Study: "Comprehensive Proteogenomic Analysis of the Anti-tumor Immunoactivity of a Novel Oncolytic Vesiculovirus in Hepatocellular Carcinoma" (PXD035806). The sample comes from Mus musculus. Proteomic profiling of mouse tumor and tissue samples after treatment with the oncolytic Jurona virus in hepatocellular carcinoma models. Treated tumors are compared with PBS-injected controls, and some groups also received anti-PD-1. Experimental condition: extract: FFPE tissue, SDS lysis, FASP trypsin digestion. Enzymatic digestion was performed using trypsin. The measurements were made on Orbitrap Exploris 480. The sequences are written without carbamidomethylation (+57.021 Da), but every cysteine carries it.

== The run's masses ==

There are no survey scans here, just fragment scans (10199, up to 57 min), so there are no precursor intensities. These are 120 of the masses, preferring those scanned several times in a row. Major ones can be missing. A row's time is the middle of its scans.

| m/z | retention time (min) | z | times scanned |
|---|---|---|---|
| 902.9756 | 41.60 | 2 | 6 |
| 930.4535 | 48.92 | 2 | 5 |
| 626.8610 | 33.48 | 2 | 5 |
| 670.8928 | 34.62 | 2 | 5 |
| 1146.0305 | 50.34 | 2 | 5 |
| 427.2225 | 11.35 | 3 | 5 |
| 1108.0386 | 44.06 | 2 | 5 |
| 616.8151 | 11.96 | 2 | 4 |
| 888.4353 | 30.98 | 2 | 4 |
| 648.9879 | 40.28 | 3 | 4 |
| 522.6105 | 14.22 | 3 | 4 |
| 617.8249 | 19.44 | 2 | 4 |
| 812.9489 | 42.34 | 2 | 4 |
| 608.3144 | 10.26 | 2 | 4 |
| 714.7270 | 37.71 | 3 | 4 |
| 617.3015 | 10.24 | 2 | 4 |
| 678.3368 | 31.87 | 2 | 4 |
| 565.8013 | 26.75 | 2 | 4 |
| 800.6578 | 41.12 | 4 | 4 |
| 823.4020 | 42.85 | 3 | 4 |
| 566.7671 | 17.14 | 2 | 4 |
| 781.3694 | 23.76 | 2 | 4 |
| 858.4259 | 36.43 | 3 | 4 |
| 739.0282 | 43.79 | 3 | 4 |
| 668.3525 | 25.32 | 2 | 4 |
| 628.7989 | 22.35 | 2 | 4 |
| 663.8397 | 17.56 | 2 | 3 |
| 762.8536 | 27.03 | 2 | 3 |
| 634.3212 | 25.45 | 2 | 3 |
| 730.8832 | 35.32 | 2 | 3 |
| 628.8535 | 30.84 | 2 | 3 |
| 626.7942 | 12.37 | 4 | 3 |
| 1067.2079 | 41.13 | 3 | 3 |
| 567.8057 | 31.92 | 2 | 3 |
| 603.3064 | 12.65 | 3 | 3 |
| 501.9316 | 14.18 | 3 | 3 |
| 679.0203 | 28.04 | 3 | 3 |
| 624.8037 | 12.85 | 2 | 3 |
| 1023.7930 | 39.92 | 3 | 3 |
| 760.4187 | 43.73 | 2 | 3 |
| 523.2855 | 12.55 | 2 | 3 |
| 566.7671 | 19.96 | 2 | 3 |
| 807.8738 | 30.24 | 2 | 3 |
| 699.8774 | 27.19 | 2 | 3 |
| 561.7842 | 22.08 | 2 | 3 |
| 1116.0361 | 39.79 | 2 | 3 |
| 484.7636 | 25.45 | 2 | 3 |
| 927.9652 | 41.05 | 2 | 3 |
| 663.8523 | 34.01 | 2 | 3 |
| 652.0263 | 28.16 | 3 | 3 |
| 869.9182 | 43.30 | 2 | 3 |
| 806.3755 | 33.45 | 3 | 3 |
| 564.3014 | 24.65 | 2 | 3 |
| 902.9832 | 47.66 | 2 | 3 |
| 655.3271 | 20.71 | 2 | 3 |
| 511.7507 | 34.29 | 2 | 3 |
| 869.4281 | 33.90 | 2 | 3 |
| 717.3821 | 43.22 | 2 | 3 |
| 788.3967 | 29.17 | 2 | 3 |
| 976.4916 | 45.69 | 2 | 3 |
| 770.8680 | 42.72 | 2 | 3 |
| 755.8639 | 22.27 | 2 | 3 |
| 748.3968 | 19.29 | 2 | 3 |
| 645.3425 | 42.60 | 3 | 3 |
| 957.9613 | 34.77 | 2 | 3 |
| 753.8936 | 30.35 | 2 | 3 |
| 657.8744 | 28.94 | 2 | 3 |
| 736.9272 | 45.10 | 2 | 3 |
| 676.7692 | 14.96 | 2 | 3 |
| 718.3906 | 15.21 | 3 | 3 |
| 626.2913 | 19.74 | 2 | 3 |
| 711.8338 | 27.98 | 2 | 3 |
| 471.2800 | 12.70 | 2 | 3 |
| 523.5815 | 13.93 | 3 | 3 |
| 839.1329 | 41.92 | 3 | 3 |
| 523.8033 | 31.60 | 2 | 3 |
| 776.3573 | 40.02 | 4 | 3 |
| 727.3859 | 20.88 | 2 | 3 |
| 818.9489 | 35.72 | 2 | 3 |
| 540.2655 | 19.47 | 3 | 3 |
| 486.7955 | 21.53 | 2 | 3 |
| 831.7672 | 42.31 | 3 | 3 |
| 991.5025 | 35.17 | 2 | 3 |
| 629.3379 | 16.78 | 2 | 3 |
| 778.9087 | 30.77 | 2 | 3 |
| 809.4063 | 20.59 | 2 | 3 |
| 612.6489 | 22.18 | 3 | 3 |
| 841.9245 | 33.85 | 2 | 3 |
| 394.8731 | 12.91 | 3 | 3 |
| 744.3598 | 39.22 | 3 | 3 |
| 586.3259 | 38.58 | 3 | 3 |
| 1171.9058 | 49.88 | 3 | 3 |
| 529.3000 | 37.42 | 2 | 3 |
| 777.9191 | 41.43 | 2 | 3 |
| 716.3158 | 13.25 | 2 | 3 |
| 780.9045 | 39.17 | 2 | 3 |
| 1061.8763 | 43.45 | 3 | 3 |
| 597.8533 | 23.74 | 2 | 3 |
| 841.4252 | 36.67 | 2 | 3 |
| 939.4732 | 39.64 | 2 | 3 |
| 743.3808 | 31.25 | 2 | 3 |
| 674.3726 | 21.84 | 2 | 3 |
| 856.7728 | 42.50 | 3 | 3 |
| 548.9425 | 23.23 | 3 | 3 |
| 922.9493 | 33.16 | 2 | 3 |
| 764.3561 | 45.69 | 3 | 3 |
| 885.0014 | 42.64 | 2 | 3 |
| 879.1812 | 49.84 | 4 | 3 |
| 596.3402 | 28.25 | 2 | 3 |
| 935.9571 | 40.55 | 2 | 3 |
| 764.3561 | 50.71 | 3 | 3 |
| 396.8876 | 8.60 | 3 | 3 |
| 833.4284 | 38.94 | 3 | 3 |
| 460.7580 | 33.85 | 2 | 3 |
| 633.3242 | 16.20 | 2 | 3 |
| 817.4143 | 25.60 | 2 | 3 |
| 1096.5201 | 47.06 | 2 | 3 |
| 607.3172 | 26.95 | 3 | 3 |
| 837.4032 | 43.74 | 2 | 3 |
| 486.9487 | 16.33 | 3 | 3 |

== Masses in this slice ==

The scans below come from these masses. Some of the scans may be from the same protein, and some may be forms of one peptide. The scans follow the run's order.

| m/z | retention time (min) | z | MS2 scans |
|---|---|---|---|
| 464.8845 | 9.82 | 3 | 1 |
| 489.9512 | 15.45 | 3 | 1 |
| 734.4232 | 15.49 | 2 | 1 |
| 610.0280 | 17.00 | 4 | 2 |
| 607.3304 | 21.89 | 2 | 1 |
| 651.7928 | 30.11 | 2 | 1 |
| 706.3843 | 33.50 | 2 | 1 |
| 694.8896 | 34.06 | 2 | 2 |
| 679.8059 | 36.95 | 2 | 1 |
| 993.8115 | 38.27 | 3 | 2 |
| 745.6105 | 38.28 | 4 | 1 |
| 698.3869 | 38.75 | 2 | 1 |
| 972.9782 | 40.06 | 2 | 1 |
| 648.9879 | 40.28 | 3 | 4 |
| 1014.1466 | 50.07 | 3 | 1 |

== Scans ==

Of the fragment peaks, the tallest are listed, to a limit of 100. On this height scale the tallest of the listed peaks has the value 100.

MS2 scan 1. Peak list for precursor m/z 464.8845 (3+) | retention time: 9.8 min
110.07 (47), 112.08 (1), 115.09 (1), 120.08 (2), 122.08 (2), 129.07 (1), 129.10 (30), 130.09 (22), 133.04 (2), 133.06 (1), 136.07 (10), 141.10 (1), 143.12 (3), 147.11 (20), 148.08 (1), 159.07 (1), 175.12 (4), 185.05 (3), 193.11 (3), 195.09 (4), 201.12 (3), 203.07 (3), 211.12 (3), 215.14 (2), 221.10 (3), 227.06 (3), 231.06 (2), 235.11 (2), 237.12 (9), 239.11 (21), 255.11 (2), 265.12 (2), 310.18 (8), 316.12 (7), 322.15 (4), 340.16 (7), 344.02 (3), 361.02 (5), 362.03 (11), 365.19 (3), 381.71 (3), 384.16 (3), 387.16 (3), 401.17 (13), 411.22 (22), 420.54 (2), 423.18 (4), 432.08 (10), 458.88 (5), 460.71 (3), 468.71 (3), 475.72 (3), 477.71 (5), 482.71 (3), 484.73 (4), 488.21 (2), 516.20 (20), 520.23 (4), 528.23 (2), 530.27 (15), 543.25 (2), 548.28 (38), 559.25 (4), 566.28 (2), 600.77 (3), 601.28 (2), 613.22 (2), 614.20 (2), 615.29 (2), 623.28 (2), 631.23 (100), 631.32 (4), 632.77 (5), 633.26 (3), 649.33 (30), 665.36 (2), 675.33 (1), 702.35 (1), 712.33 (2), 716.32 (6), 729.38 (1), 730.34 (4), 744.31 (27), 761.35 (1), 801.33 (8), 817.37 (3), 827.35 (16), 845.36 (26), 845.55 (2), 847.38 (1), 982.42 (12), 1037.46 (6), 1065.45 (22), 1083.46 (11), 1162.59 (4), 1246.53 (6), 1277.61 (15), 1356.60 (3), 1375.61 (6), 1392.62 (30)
First choice: DDREDITHTYK
Probability correct: 0.99
Runners-up: none found
Peak identities: 147.11 = y1; 310.18 = y2; 411.22 = y3; 548.28 = y4; 649.33 = y5; 381.71 = y6++; 1162.59 = y9; 1277.61 = y10; 231.06 = b2; 387.16 = b3; 516.20 = b4; 631.23 = b5; 316.12 = b5++; 744.31 = b6; 845.36 = b7; 423.18 = b7++; 982.42 = b8; 1083.46 = b9; 1246.53 = b10; 129.10 = y1-H2O; 130.09 = y1-NH3; 530.27 = y4-H2O; 631.32 = y5-H2O; 613.22 = b5-H2O; 614.20 = b5-NH3; 827.35 = b7-H2O; 482.71 = b8-H2O++; 1065.45 = b9-H2O; 203.07 = a2; 488.21 = a4; 716.32 = a6; 458.88 = parent-H2O+++; 1392.62 = parent; 211.12 = internal TH-CO; 215.14 = internal IT; 221.10 = internal TH-H2O; 237.12 = internal TY-CO; 239.11 = internal TH; 265.12 = internal TY; 322.15 = internal THT-H2O; 340.16 = internal THT; 401.17 = internal DRE; 110.07 = Imm-H; 136.07 = Imm-Y

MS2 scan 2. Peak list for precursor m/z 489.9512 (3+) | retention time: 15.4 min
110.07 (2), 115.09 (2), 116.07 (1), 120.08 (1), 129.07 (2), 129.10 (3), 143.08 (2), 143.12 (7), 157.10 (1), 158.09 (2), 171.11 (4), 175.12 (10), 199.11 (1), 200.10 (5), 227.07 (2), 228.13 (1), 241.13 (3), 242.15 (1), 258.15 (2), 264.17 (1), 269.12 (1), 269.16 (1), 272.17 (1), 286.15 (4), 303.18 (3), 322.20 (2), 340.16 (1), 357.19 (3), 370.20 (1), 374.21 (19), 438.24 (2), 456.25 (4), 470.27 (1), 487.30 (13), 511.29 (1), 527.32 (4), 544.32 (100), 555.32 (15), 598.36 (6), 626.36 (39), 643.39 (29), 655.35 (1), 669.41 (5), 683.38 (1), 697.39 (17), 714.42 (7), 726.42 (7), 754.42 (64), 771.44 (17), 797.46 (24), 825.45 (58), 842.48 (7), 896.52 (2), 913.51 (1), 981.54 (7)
First choice: TRPTVAAGAVGLAQR
Probability correct: 0.99
Runners-up: none found
Peak identities: 175.12 = y1; 303.18 = y2; 374.21 = y3; 487.30 = y4; 544.32 = y5; 643.39 = y6; 322.20 = y6++; 714.42 = y7; 771.44 = y8; 842.48 = y9; 913.51 = y10; 258.15 = b2; 456.25 = b4; 555.32 = b5; 626.36 = b6; 697.39 = b7; 754.42 = b8; 825.45 = b9; 981.54 = b11; 158.09 = y1-NH3; 286.15 = y2-NH3; 357.19 = y3-NH3; 470.27 = y4-NH3; 241.13 = b2-NH3; 438.24 = b4-H2O; 269.16 = b5-H2O++; 598.36 = a6; 726.42 = a8; 797.46 = a9; 115.09 = internal AA-CO; 129.07 = internal AG; 129.10 = internal VG-CO; 143.08 = internal AA; 143.12 = internal VA-CO; 157.10 = internal VG; 171.11 = internal VA; 199.11 = internal PT; 200.10 = internal AQ; 228.13 = internal GAV; 242.15 = internal VAA; 370.20 = internal GLAQ

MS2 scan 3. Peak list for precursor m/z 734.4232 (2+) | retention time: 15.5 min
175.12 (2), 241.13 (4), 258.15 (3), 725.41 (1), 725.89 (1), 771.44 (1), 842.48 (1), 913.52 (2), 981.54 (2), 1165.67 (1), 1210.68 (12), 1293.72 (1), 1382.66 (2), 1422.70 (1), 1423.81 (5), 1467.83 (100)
The same neutral mass as scan 2, at another charge and at about the same time. The peaks in common include that scan's b2, b11, y1, y8, y9 and y10.
First choice: TRPTVAAGAVGLAQR
Probability correct: 0.99
Runners-up: none found
Peak identities: 175.12 = y1; 771.44 = y8; 842.48 = y9; 913.52 = y10; 1210.68 = y13; 258.15 = b2; 981.54 = b11; 1165.67 = b13; 1293.72 = b14; 241.13 = b2-NH3; 725.41 = parent-H2O++; 1467.83 = parent

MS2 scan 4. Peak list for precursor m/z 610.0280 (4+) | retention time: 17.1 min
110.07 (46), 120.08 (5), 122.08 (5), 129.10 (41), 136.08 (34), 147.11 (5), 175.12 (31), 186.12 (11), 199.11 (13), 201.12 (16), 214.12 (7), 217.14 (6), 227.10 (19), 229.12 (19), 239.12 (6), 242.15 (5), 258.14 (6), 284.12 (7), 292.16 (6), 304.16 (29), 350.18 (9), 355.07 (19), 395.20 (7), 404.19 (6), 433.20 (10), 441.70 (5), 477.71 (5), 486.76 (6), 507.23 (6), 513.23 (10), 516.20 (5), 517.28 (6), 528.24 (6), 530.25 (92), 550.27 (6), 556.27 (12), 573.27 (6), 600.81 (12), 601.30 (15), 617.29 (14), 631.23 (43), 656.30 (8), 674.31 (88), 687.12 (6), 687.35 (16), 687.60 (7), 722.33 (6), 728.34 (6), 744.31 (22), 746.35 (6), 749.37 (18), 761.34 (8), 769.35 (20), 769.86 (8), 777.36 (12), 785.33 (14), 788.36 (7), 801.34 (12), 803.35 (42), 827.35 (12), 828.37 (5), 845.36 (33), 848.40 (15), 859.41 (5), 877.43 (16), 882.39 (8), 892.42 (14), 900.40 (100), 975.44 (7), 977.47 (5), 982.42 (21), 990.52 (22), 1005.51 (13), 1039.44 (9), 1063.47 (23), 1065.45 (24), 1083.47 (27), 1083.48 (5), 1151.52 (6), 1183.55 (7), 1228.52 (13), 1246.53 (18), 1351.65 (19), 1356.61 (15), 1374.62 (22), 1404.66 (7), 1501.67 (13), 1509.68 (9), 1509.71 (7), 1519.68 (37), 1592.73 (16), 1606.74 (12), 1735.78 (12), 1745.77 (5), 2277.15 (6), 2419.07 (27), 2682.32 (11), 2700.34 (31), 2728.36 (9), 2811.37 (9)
Relative to scan 1, this peptide measures about 1044.45 Da heavier. Shared peaks include that scan's b4, b5, b6, b7, b8, b9 and b10. Moved by the same mass: that scan's y4 to 1592.73 (y13 here).
First choice: DDREDITHTYKYPEGSPEER
Probability correct: 0.99
Runners-up: none found
Peak identities: 175.12 = y1; 304.16 = y2; 433.20 = y3; 530.25 = y4; 617.29 = y5; 674.31 = y6; 803.35 = y7; 900.40 = y8; 1063.47 = y9; 728.34 = y12++; 1592.73 = y13; 516.20 = b4; 631.23 = b5; 744.31 = b6; 845.36 = b7; 982.42 = b8; 1083.47 = b9; 1246.53 = b10; 1374.62 = b11; 769.35 = b12++; 513.23 = b12+++; 882.39 = b14++; 656.30 = y6-H2O; 785.33 = y7-H2O; 441.70 = y8-H2O++; 827.35 = b7-H2O; 1065.45 = b9-H2O; 1228.52 = b10-H2O; 1356.61 = b11-H2O; 1519.68 = b12-H2O; 1745.77 = b14-H2O; 199.11 = internal PE-CO; 201.12 = internal DI-CO; 227.10 = internal PE; 229.12 = internal DI; 284.12 = internal PEG; 292.16 = internal YK; 556.27 = internal TYKY; 110.07 = Imm-H; 136.08 = Imm-Y

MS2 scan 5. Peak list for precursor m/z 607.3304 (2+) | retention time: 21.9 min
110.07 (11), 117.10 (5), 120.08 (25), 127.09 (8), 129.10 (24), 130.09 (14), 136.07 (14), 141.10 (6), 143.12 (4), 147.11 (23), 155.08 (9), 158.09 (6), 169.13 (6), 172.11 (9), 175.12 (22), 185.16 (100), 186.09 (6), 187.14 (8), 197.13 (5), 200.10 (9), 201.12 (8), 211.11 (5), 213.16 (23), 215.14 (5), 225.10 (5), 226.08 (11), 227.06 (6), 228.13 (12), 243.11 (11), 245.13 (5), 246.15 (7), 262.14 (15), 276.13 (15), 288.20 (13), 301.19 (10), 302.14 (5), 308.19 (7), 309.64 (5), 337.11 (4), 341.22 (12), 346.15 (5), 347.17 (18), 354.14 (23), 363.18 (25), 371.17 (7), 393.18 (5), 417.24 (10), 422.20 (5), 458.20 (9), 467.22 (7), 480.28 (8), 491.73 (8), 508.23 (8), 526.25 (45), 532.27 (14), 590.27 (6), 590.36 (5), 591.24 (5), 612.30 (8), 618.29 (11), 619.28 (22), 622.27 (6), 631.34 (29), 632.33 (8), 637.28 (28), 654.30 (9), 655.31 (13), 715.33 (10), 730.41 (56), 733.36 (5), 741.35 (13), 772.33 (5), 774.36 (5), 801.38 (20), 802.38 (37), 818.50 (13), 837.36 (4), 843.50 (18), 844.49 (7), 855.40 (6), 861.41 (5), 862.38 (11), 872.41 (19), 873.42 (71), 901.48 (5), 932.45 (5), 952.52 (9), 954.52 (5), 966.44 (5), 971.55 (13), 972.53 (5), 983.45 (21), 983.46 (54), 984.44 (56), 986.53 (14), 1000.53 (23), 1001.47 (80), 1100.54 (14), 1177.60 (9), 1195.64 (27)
First choice: QNQIVVDEIR
Probability correct: 0.99
Runners-up: none found
Peak identities: 175.12 = y1; 288.20 = y2; 417.24 = y3; 532.27 = y4; 631.34 = y5; 730.41 = y6; 843.50 = y7; 971.55 = y8; 243.11 = b2; 371.17 = b3; 158.09 = y1-NH3; 954.52 = y8-NH3; 225.10 = b2-H2O; 226.08 = b2-NH3; 354.14 = b3-NH3; 467.22 = b4-NH3
Further peaks fit a co-eluting peptide: LVQAFQYTDK (2+), giving 147.11 = y1; 213.16 = b2; 262.14 = y2; 341.22 = b3; 363.18 = y3; 526.25 = y4; 654.30 = y5; 801.38 = y6; 872.41 = y7

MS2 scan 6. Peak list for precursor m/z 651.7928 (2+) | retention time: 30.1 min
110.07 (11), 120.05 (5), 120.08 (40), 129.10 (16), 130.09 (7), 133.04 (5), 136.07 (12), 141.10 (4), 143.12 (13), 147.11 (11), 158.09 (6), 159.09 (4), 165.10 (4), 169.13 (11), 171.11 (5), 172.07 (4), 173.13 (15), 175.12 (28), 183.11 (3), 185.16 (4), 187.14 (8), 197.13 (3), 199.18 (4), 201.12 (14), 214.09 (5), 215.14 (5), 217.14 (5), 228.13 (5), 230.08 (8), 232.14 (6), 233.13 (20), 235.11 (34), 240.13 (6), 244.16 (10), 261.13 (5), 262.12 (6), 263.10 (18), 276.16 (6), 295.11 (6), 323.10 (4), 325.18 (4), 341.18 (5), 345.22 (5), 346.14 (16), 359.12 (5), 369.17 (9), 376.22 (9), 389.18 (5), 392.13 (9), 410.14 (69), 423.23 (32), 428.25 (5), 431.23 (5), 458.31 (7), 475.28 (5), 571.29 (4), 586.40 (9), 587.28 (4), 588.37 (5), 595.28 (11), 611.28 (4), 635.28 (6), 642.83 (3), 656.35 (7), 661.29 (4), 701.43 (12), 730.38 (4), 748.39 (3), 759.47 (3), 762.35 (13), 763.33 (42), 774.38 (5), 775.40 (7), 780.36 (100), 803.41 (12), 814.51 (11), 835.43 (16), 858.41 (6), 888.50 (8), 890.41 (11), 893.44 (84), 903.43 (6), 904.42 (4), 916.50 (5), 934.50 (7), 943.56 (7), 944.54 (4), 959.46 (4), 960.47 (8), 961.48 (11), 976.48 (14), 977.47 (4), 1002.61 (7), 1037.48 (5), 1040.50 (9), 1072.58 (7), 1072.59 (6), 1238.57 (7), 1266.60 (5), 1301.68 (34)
First choice: DFM[Oxidation]IQGGDFTR
Probability correct: 0.99
Runners-up: none found
Peak identities: 175.12 = y1; 276.16 = y2; 423.23 = y3; 595.28 = y5; 780.36 = y7; 893.44 = y8; 263.10 = b2; 410.14 = b3; 158.09 = y1-NH3; 635.28 = y6-NH3; 762.35 = y7-H2O; 763.33 = y7-NH3; 976.48 = y9-CH4SO; 346.14 = b3-CH4SO; 392.13 = b3-H2O; 587.28 = b5-CH4SO; 235.11 = a2; 230.08 = internal GGD; 233.13 = internal M[Oxidation]I-CO; 261.13 = internal M[Oxidation]I; 295.11 = internal FM[Oxidation]; 389.18 = internal M[Oxidation]IQ; 120.08 = Imm-F
Further peaks fit a co-eluting peptide: RPPSAFFLFCSENRPK (3+), giving 147.11 = y1; 244.16 = y2; 656.35 = b6; 730.38 = y6; 803.41 = b7; 890.41 = y7; 916.50 = b8; 1037.48 = y8

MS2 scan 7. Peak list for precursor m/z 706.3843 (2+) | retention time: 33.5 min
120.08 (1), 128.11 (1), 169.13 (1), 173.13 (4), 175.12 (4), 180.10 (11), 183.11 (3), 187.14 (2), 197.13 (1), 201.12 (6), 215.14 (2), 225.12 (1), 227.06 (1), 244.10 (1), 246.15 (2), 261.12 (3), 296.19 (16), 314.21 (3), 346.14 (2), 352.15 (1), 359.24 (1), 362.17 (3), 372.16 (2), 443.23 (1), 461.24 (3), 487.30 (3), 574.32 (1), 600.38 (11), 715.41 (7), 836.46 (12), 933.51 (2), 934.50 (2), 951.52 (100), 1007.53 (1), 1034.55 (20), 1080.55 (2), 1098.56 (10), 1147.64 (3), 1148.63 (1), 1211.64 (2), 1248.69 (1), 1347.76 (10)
First choice: ISIM[Oxidation]KERDLYK
Probability correct: 0.90
Runners-up: none found
Peak identities: 951.52 = y7; 1098.56 = y8; 1211.64 = y9; 201.12 = b2; 314.21 = b3; 461.24 = b4; 933.51 = y7-H2O; 934.50 = y7-NH3; 1034.55 = y8-CH4SO; 1080.55 = y8-H2O; 1147.64 = y9-CH4SO; 183.11 = b2-H2O; 296.19 = b3-H2O; 443.23 = b4-H2O; 173.13 = a2; 261.12 = internal IM[Oxidation]

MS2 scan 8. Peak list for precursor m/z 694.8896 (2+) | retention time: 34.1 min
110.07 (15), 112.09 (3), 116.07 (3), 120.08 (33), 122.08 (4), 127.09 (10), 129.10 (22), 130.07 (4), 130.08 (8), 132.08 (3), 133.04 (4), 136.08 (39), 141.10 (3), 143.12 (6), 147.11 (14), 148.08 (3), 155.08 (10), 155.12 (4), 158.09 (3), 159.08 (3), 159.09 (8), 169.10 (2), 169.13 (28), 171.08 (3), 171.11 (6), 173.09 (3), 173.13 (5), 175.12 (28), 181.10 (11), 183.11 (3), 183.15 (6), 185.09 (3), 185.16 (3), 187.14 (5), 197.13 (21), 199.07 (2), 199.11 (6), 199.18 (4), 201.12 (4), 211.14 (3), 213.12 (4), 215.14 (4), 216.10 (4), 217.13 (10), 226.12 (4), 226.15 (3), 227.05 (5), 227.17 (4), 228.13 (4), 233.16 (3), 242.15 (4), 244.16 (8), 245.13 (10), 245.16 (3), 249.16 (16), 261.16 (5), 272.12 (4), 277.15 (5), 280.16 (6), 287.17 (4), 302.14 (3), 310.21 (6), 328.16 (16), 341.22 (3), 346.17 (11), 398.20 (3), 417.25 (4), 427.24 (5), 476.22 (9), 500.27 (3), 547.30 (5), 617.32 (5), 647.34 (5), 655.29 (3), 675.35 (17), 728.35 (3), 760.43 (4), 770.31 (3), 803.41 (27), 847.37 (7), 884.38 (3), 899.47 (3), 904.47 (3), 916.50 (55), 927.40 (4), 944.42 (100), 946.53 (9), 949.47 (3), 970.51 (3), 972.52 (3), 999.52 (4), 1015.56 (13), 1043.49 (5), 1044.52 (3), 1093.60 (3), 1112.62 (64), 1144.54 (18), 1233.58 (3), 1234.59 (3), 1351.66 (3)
First choice: LYPVLQQCLVR
Probability correct: 0.99
Runners-up: none found
Peak identities: 175.12 = y1; 547.30 = y4; 675.35 = y5; 803.41 = y6; 916.50 = y7; 1015.56 = y8; 1112.62 = y9; 277.15 = b2; 158.09 = y1-NH3; 899.47 = y7-NH3; 249.16 = a2; 310.21 = internal PVL; 341.22 = internal VLQ; 112.09 = Imm-R-NH3; 133.04 = Imm-C(cam); 136.08 = Imm-Y
Further peaks fit a co-eluting peptide: FPTVPGAQDWDR (2+), giving 245.13 = b2; 346.17 = b3; 476.22 = y3; 944.42 = y8; 1144.54 = y10

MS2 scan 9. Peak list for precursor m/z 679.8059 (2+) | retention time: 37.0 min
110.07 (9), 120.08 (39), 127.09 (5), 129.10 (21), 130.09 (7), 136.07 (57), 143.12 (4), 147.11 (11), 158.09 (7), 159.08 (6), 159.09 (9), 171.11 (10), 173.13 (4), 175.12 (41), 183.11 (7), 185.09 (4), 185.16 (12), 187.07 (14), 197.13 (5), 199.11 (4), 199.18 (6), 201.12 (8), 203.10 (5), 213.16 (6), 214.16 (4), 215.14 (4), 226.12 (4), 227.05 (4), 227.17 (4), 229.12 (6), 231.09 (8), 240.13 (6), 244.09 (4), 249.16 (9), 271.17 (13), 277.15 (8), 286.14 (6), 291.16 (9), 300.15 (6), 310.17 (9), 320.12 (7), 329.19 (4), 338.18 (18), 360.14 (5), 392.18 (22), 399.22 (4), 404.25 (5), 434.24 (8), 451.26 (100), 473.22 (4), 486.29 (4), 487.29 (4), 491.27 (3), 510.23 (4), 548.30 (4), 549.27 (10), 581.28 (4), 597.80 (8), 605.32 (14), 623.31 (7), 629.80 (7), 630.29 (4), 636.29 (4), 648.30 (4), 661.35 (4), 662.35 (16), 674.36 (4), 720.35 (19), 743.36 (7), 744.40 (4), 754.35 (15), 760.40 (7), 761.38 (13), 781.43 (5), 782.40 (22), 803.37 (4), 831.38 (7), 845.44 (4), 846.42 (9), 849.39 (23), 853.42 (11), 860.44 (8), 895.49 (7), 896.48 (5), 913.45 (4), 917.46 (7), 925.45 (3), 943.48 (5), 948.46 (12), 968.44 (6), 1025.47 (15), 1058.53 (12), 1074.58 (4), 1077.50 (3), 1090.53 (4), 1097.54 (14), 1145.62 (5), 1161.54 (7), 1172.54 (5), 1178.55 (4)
First choice: GEFGDVMLGDYR
Probability correct: 0.99
Runners-up: none found
Peak identities: 175.12 = y1; 338.18 = y2; 510.23 = y4; 623.31 = y5; 754.35 = y6; 853.42 = y7; 968.44 = y8; 1025.47 = y9; 1172.54 = y10; 187.07 = b2; 849.39 = b8; 158.09 = y1-NH3; 831.38 = b8-H2O; 159.08 = a2; 286.14 = internal LGD; 320.12 = internal FGD; 120.08 = Imm-F; 136.07 = Imm-Y

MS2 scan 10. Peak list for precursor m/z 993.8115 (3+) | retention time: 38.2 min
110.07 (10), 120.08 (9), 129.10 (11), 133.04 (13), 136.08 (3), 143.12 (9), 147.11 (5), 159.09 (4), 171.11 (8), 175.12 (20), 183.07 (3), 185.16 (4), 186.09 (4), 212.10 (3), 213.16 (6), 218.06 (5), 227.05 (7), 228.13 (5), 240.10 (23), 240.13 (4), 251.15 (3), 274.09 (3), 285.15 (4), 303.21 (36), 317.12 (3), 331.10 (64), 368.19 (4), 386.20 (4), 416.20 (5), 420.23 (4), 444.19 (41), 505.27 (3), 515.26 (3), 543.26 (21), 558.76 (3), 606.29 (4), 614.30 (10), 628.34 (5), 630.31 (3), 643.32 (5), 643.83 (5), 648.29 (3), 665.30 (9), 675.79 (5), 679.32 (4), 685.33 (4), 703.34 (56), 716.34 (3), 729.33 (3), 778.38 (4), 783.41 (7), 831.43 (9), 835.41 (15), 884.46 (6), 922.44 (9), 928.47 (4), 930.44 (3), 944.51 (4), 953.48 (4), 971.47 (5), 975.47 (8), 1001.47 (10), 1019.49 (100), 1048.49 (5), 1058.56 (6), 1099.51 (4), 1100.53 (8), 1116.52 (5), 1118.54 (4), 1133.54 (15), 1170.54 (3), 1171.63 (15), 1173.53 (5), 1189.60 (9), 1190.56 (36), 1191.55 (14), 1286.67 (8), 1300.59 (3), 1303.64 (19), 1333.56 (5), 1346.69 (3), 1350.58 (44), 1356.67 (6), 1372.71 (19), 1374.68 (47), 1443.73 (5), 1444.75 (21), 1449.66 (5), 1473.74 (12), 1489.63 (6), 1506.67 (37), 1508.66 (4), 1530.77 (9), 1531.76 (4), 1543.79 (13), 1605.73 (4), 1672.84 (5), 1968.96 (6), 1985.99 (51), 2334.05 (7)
First choice: GLNTFLHTSFANAVGVCGNPSGLCSDKR
Probability correct: 0.99
Runners-up: none found
Peak identities: 175.12 = y1; 303.21 = y2; 505.27 = y4; 665.30 = y5; 778.38 = y6; 835.41 = y7; 922.44 = y8; 1019.49 = y9; 1133.54 = y10; 1190.56 = y11; 1350.58 = y12; 675.79 = y12++; 1449.66 = y13; 1506.67 = y14; 1605.73 = y15; 1048.49 = y20++; 2334.05 = y22; 171.11 = b2; 285.15 = b3; 386.20 = b4; 783.41 = b7; 884.46 = b8; 1189.60 = b11; 1303.64 = b12; 1374.68 = b13; 1473.74 = b14; 1530.77 = b15; 1001.47 = y9-H2O; 1116.52 = y10-NH3; 558.76 = y10-NH3++; 1173.53 = y11-NH3; 1333.56 = y12-NH3; 716.34 = y13-H2O++; 1489.63 = y14-NH3; 368.19 = b4-H2O; 515.26 = b5-H2O; 628.34 = b6-H2O; 953.48 = b9-H2O; 1100.53 = b10-H2O; 643.32 = b12-H2O++; 1356.67 = b13-H2O; 679.32 = b13-NH3++; 143.12 = a2; 1346.69 = a13; 186.09 = internal AN; 212.10 = internal NP; 218.06 = internal CG; 228.13 = internal LN; 251.15 = internal LH; 317.12 = internal GVC; 110.07 = Imm-H; 120.08 = Imm-F; 133.04 = Imm-C(cam)

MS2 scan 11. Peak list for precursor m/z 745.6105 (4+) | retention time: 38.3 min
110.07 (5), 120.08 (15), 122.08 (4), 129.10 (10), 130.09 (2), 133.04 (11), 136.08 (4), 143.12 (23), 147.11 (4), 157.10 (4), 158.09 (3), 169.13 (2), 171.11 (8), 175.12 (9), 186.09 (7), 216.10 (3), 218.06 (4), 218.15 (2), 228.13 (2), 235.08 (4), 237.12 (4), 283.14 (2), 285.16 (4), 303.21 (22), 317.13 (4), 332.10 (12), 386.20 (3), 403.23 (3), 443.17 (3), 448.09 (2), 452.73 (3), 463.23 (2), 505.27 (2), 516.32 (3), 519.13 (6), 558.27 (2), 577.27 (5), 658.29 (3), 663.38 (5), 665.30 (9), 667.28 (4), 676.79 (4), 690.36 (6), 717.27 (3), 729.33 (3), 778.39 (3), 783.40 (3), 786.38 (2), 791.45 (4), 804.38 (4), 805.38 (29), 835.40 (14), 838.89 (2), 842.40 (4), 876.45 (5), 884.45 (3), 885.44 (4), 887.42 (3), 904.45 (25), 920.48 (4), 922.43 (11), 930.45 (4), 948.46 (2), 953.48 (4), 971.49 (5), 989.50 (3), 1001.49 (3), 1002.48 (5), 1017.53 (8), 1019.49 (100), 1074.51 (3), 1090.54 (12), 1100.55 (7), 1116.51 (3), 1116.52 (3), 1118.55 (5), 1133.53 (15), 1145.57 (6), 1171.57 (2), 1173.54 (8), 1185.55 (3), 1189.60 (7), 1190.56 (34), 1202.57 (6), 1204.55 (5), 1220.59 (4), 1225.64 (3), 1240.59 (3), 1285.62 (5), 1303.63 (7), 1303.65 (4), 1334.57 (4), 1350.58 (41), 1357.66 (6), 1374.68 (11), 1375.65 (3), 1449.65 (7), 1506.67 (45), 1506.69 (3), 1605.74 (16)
Same neutral mass as scan 10, at another charge and at about the same time. The peaks in common include that scan's y8, y9, y10, y11, y12, y13, y14 and y15.
First choice: GLNTFLHTSFANAVGVCGNPSGLCSDKR
Probability correct: 0.99
Runners-up: none found
Peak identities: 175.12 = y1; 303.21 = y2; 505.27 = y4; 665.30 = y5; 778.39 = y6; 835.40 = y7; 922.43 = y8; 1019.49 = y9; 1133.53 = y10; 1190.56 = y11; 1350.58 = y12; 1449.65 = y13; 1506.69 = y14; 1605.74 = y15; 838.89 = y16++; 171.11 = b2; 285.16 = b3; 386.20 = b4; 783.40 = b7; 884.45 = b8; 971.49 = b9; 1118.55 = b10; 1189.60 = b11; 1303.65 = b12; 1374.68 = b13; 158.09 = y1-NH3; 1001.49 = y9-H2O; 1002.48 = y9-NH3; 1116.51 = y10-NH3; 558.27 = y10-H2O++; 1173.54 = y11-NH3; 667.28 = y12-NH3++; 953.48 = b9-H2O; 1100.55 = b10-H2O; 1171.57 = b11-H2O; 1285.62 = b12-H2O; 1357.66 = b13-NH3; 143.12 = a2; 129.10 = internal VG-CO; 157.10 = internal VG; 186.09 = internal AN; 216.10 = internal NT; 218.06 = internal CG; 228.13 = internal LN; 317.13 = internal GVC; 332.10 = internal CGN; 110.07 = Imm-H; 120.08 = Imm-F; 133.04 = Imm-C(cam)

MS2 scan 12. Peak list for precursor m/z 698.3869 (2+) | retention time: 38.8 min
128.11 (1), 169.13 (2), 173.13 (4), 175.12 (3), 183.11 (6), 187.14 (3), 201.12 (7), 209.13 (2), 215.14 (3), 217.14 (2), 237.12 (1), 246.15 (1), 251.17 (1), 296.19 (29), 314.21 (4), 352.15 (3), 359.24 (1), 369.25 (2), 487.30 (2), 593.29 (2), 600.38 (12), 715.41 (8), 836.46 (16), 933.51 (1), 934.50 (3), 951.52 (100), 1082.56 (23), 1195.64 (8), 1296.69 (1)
Compared with scan 7, this peptide measures about 15.99 Da lighter. Shared peaks include scan 7's b2, b3 and y7. Moved by the same mass: scan 7's y8 to 1082.56, y9 to 1195.64.
First choice: ISIMKERDLYK
Probability correct: 0.90
Runners-up: none found
Peak identities: 951.52 = y7; 1082.56 = y8; 1195.64 = y9; 201.12 = b2; 314.21 = b3; 933.51 = y7-H2O; 934.50 = y7-NH3; 183.11 = b2-H2O; 296.19 = b3-H2O; 173.13 = a2

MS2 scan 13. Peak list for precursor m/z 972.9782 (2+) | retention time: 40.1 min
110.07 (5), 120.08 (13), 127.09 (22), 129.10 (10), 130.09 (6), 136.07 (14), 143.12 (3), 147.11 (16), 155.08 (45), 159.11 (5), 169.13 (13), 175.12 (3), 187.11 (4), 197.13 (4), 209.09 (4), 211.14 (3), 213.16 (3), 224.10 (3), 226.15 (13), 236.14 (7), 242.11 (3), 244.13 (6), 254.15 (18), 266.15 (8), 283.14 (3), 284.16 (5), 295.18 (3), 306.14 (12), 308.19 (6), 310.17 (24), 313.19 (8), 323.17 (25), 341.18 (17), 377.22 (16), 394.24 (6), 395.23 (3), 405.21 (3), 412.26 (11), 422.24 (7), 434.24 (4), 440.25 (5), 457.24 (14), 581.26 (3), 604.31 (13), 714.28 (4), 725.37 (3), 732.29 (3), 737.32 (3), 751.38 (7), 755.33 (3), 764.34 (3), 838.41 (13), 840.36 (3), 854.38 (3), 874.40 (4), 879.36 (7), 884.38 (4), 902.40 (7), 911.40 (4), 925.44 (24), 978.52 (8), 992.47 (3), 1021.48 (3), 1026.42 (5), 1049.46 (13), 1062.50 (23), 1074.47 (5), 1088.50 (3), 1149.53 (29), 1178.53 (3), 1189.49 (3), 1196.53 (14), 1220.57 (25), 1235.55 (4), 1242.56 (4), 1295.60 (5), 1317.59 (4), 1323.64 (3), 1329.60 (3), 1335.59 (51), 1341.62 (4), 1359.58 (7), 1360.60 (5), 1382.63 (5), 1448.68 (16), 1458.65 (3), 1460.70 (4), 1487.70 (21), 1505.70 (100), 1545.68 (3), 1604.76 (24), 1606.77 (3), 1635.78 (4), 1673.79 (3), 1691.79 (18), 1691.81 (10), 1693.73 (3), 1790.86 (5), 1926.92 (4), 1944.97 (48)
First choice: GPVSVGIDASHSSFFFYK
Probability correct: 0.99
Runners-up: none found
Peak identities: 147.11 = y1; 310.17 = y2; 457.24 = y3; 604.31 = y4; 751.38 = y5; 838.41 = y6; 925.44 = y7; 1062.50 = y8; 1149.53 = y9; 1220.57 = y10; 1335.59 = y11; 1448.68 = y12; 1505.70 = y13; 1604.76 = y14; 1691.81 = y15; 1790.86 = y16; 155.08 = b2; 254.15 = b3; 341.18 = b4; 440.25 = b5; 1341.62 = b14; 1635.78 = b16; 129.10 = y1-H2O; 130.09 = y1-NH3; 1317.59 = y11-H2O; 1487.70 = y13-H2O; 1673.79 = y15-H2O; 236.14 = b3-H2O; 323.17 = b4-H2O; 422.24 = b5-H2O; 1323.64 = b14-H2O; 127.09 = a2; 226.15 = a3; 313.19 = a4; 412.26 = a5; 159.11 = internal VS-CO; 169.13 = internal PV-CO; 187.11 = internal VS; 197.13 = internal PV; 244.13 = internal SVG; 266.15 = internal PVS-H2O; 284.16 = internal PVS; 110.07 = Imm-H; 120.08 = Imm-F; 136.07 = Imm-Y

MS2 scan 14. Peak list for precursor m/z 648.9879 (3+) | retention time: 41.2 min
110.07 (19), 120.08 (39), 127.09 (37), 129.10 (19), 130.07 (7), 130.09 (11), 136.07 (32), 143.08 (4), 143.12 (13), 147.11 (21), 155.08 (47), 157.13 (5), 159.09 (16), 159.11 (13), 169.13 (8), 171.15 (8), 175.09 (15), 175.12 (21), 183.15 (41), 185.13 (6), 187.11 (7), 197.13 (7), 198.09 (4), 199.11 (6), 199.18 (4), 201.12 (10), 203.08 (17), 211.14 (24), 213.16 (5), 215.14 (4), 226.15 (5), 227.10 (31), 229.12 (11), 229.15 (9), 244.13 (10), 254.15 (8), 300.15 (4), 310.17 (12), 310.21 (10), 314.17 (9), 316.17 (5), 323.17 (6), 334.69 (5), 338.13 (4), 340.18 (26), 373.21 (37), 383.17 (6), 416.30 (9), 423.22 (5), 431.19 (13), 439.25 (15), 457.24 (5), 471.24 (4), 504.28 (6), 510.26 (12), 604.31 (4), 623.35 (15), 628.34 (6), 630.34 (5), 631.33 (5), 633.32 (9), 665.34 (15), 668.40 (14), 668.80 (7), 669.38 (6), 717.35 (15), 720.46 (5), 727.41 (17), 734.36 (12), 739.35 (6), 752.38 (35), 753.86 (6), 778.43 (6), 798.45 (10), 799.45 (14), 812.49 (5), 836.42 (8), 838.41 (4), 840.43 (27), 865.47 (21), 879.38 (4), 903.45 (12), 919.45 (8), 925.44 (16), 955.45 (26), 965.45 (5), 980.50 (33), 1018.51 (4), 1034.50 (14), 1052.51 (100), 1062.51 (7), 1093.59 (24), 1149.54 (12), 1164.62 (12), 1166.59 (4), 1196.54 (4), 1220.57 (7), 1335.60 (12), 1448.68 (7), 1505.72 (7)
The same neutral mass as scan 13, in a different charge state. Shared peaks include that scan's y6, y7, y8, y9, y10, y11, y12 and y13.
First choice: GPVSVGIDASHSSFFFYK
Probability correct: 0.99
Runners-up: none found
Peak identities: 147.11 = y1; 310.17 = y2; 457.24 = y3; 604.31 = y4; 838.41 = y6; 925.44 = y7; 1062.51 = y8; 1149.54 = y9; 1220.57 = y10; 1335.60 = y11; 1448.68 = y12; 1505.72 = y13; 155.08 = b2; 254.15 = b3; 129.10 = y1-H2O; 130.09 = y1-NH3; 734.36 = y5-NH3; 323.17 = b4-H2O; 127.09 = a2; 226.15 = a3; 244.13 = internal SVG; 300.15 = internal IDA; 383.17 = internal ASHS; 110.07 = Imm-H; 120.08 = Imm-F; 136.07 = Imm-Y
Further peaks fit a co-eluting peptide: MALDIEIATYR (2+), giving 175.12 = y1; 203.08 = b2; 316.17 = b3; 431.19 = b4; 623.35 = y5; 752.38 = y6; 865.47 = y7; 980.50 = y8; 1093.59 = y9; 1164.62 = y10

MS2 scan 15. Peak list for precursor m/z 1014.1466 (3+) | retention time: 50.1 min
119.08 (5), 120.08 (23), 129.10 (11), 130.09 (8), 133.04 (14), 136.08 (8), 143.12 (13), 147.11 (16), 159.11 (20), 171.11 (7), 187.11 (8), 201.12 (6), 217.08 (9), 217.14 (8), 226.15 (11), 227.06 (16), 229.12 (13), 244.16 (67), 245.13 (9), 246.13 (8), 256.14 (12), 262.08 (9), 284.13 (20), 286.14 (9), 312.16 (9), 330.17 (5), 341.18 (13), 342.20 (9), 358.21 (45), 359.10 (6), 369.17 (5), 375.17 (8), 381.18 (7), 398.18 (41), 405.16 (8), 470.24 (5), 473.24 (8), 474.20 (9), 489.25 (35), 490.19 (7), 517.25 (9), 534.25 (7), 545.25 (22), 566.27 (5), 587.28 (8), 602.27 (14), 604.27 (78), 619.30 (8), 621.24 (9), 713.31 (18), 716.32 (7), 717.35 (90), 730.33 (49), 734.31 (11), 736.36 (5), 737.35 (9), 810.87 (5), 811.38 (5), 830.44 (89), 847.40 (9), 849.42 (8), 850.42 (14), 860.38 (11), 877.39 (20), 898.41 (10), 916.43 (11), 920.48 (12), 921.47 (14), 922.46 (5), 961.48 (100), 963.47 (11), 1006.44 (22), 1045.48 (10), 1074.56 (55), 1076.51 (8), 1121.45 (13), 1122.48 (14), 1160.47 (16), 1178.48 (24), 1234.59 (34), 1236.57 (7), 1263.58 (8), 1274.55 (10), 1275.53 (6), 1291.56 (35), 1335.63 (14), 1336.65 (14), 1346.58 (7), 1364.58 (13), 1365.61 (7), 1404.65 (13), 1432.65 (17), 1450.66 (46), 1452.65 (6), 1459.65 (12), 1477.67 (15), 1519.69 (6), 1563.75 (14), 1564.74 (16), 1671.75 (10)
First choice: SVPWNFGQFEDGILDTCLMLLDMNPK
Probability correct: 0.99
Runners-up: none found
Peak identities: 147.11 = y1; 244.16 = y2; 358.21 = y3; 489.25 = y4; 245.13 = y4++; 604.27 = y5; 717.35 = y6; 830.44 = y7; 961.48 = y8; 1074.56 = y9; 1234.59 = y10; 1335.63 = y11; 1450.66 = y12; 1563.75 = y13; 187.11 = b2; 470.24 = b4; 916.43 = b8; 1364.58 = b12; 1477.67 = b13; 129.10 = y1-H2O; 130.09 = y1-NH3; 226.15 = y2-H2O; 341.18 = y3-NH3; 1432.65 = y12-H2O; 566.27 = b5-H2O; 898.41 = b8-H2O; 1045.48 = b9-H2O; 1346.58 = b12-H2O; 1459.65 = b13-H2O; 159.11 = a2; 143.12 = internal GI-CO; 171.11 = internal GI; 201.12 = internal LD-CO; 217.08 = internal DT; 229.12 = internal LD; 262.08 = internal TC; 286.14 = internal DGI; 312.16 = internal LDT-H2O; 330.17 = internal LDT; 342.20 = internal ILD; 375.17 = internal TCL; 398.18 = internal PWN; 405.16 = internal CLM; 473.24 = internal MLLD; 474.20 = internal LDMN; 490.19 = internal LDTC; 545.25 = internal PWNF; 602.27 = internal PWNFG; 730.33 = internal PWNFGQ; 120.08 = Imm-F; 133.04 = Imm-C(cam); 1564.74 = y13 isotope

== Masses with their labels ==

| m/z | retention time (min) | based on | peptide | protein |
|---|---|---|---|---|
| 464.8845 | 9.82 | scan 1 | DDREDITHTYK | Tgm2 |
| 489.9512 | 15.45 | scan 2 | TRPTVAAGAVGLAQR | Acadm |
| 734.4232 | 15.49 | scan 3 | TRPTVAAGAVGLAQR | Acadm |
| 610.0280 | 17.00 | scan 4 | DDREDITHTYKYPEGSPEER | Tgm2 |
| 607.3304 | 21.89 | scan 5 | QNQIVVDEIR | Mpo |
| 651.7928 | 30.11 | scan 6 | DFM[Oxidation]IQGGDFTR | Ppib |
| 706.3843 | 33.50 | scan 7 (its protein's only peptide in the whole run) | ISIM[Oxidation]KERDLYK | Efcab3 (rests on one peptide) |
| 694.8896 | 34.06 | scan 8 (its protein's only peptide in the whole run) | LYPVLQQCLVR | Exosc6 (rests on one peptide) |
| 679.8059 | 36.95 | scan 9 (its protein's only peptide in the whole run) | GEFGDVMLGDYR | Csk (rests on one peptide) |
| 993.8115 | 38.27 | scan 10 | GLNTFLHTSFANAVGVCGNPSGLCSDKR | Ear1 |
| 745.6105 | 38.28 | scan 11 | GLNTFLHTSFANAVGVCGNPSGLCSDKR | Ear1 |
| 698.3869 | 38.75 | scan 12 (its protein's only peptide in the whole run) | ISIMKERDLYK | Efcab3 (rests on one peptide) |
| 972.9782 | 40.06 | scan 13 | GPVSVGIDASHSSFFFYK | Ctss |
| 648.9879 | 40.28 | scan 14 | GPVSVGIDASHSSFFFYK | Ctss |
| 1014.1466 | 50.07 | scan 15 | SVPWNFGQFEDGILDTCLMLLDMNPK | Tgm2 |

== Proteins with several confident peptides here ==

- Scans 1, 4 and 15: 3 peptides of Protein-glutamine gamma-glutamyltransferase 2 (Tgm2, P21981). These scans cover residues 177-202 and 434-453 of its 686 residues.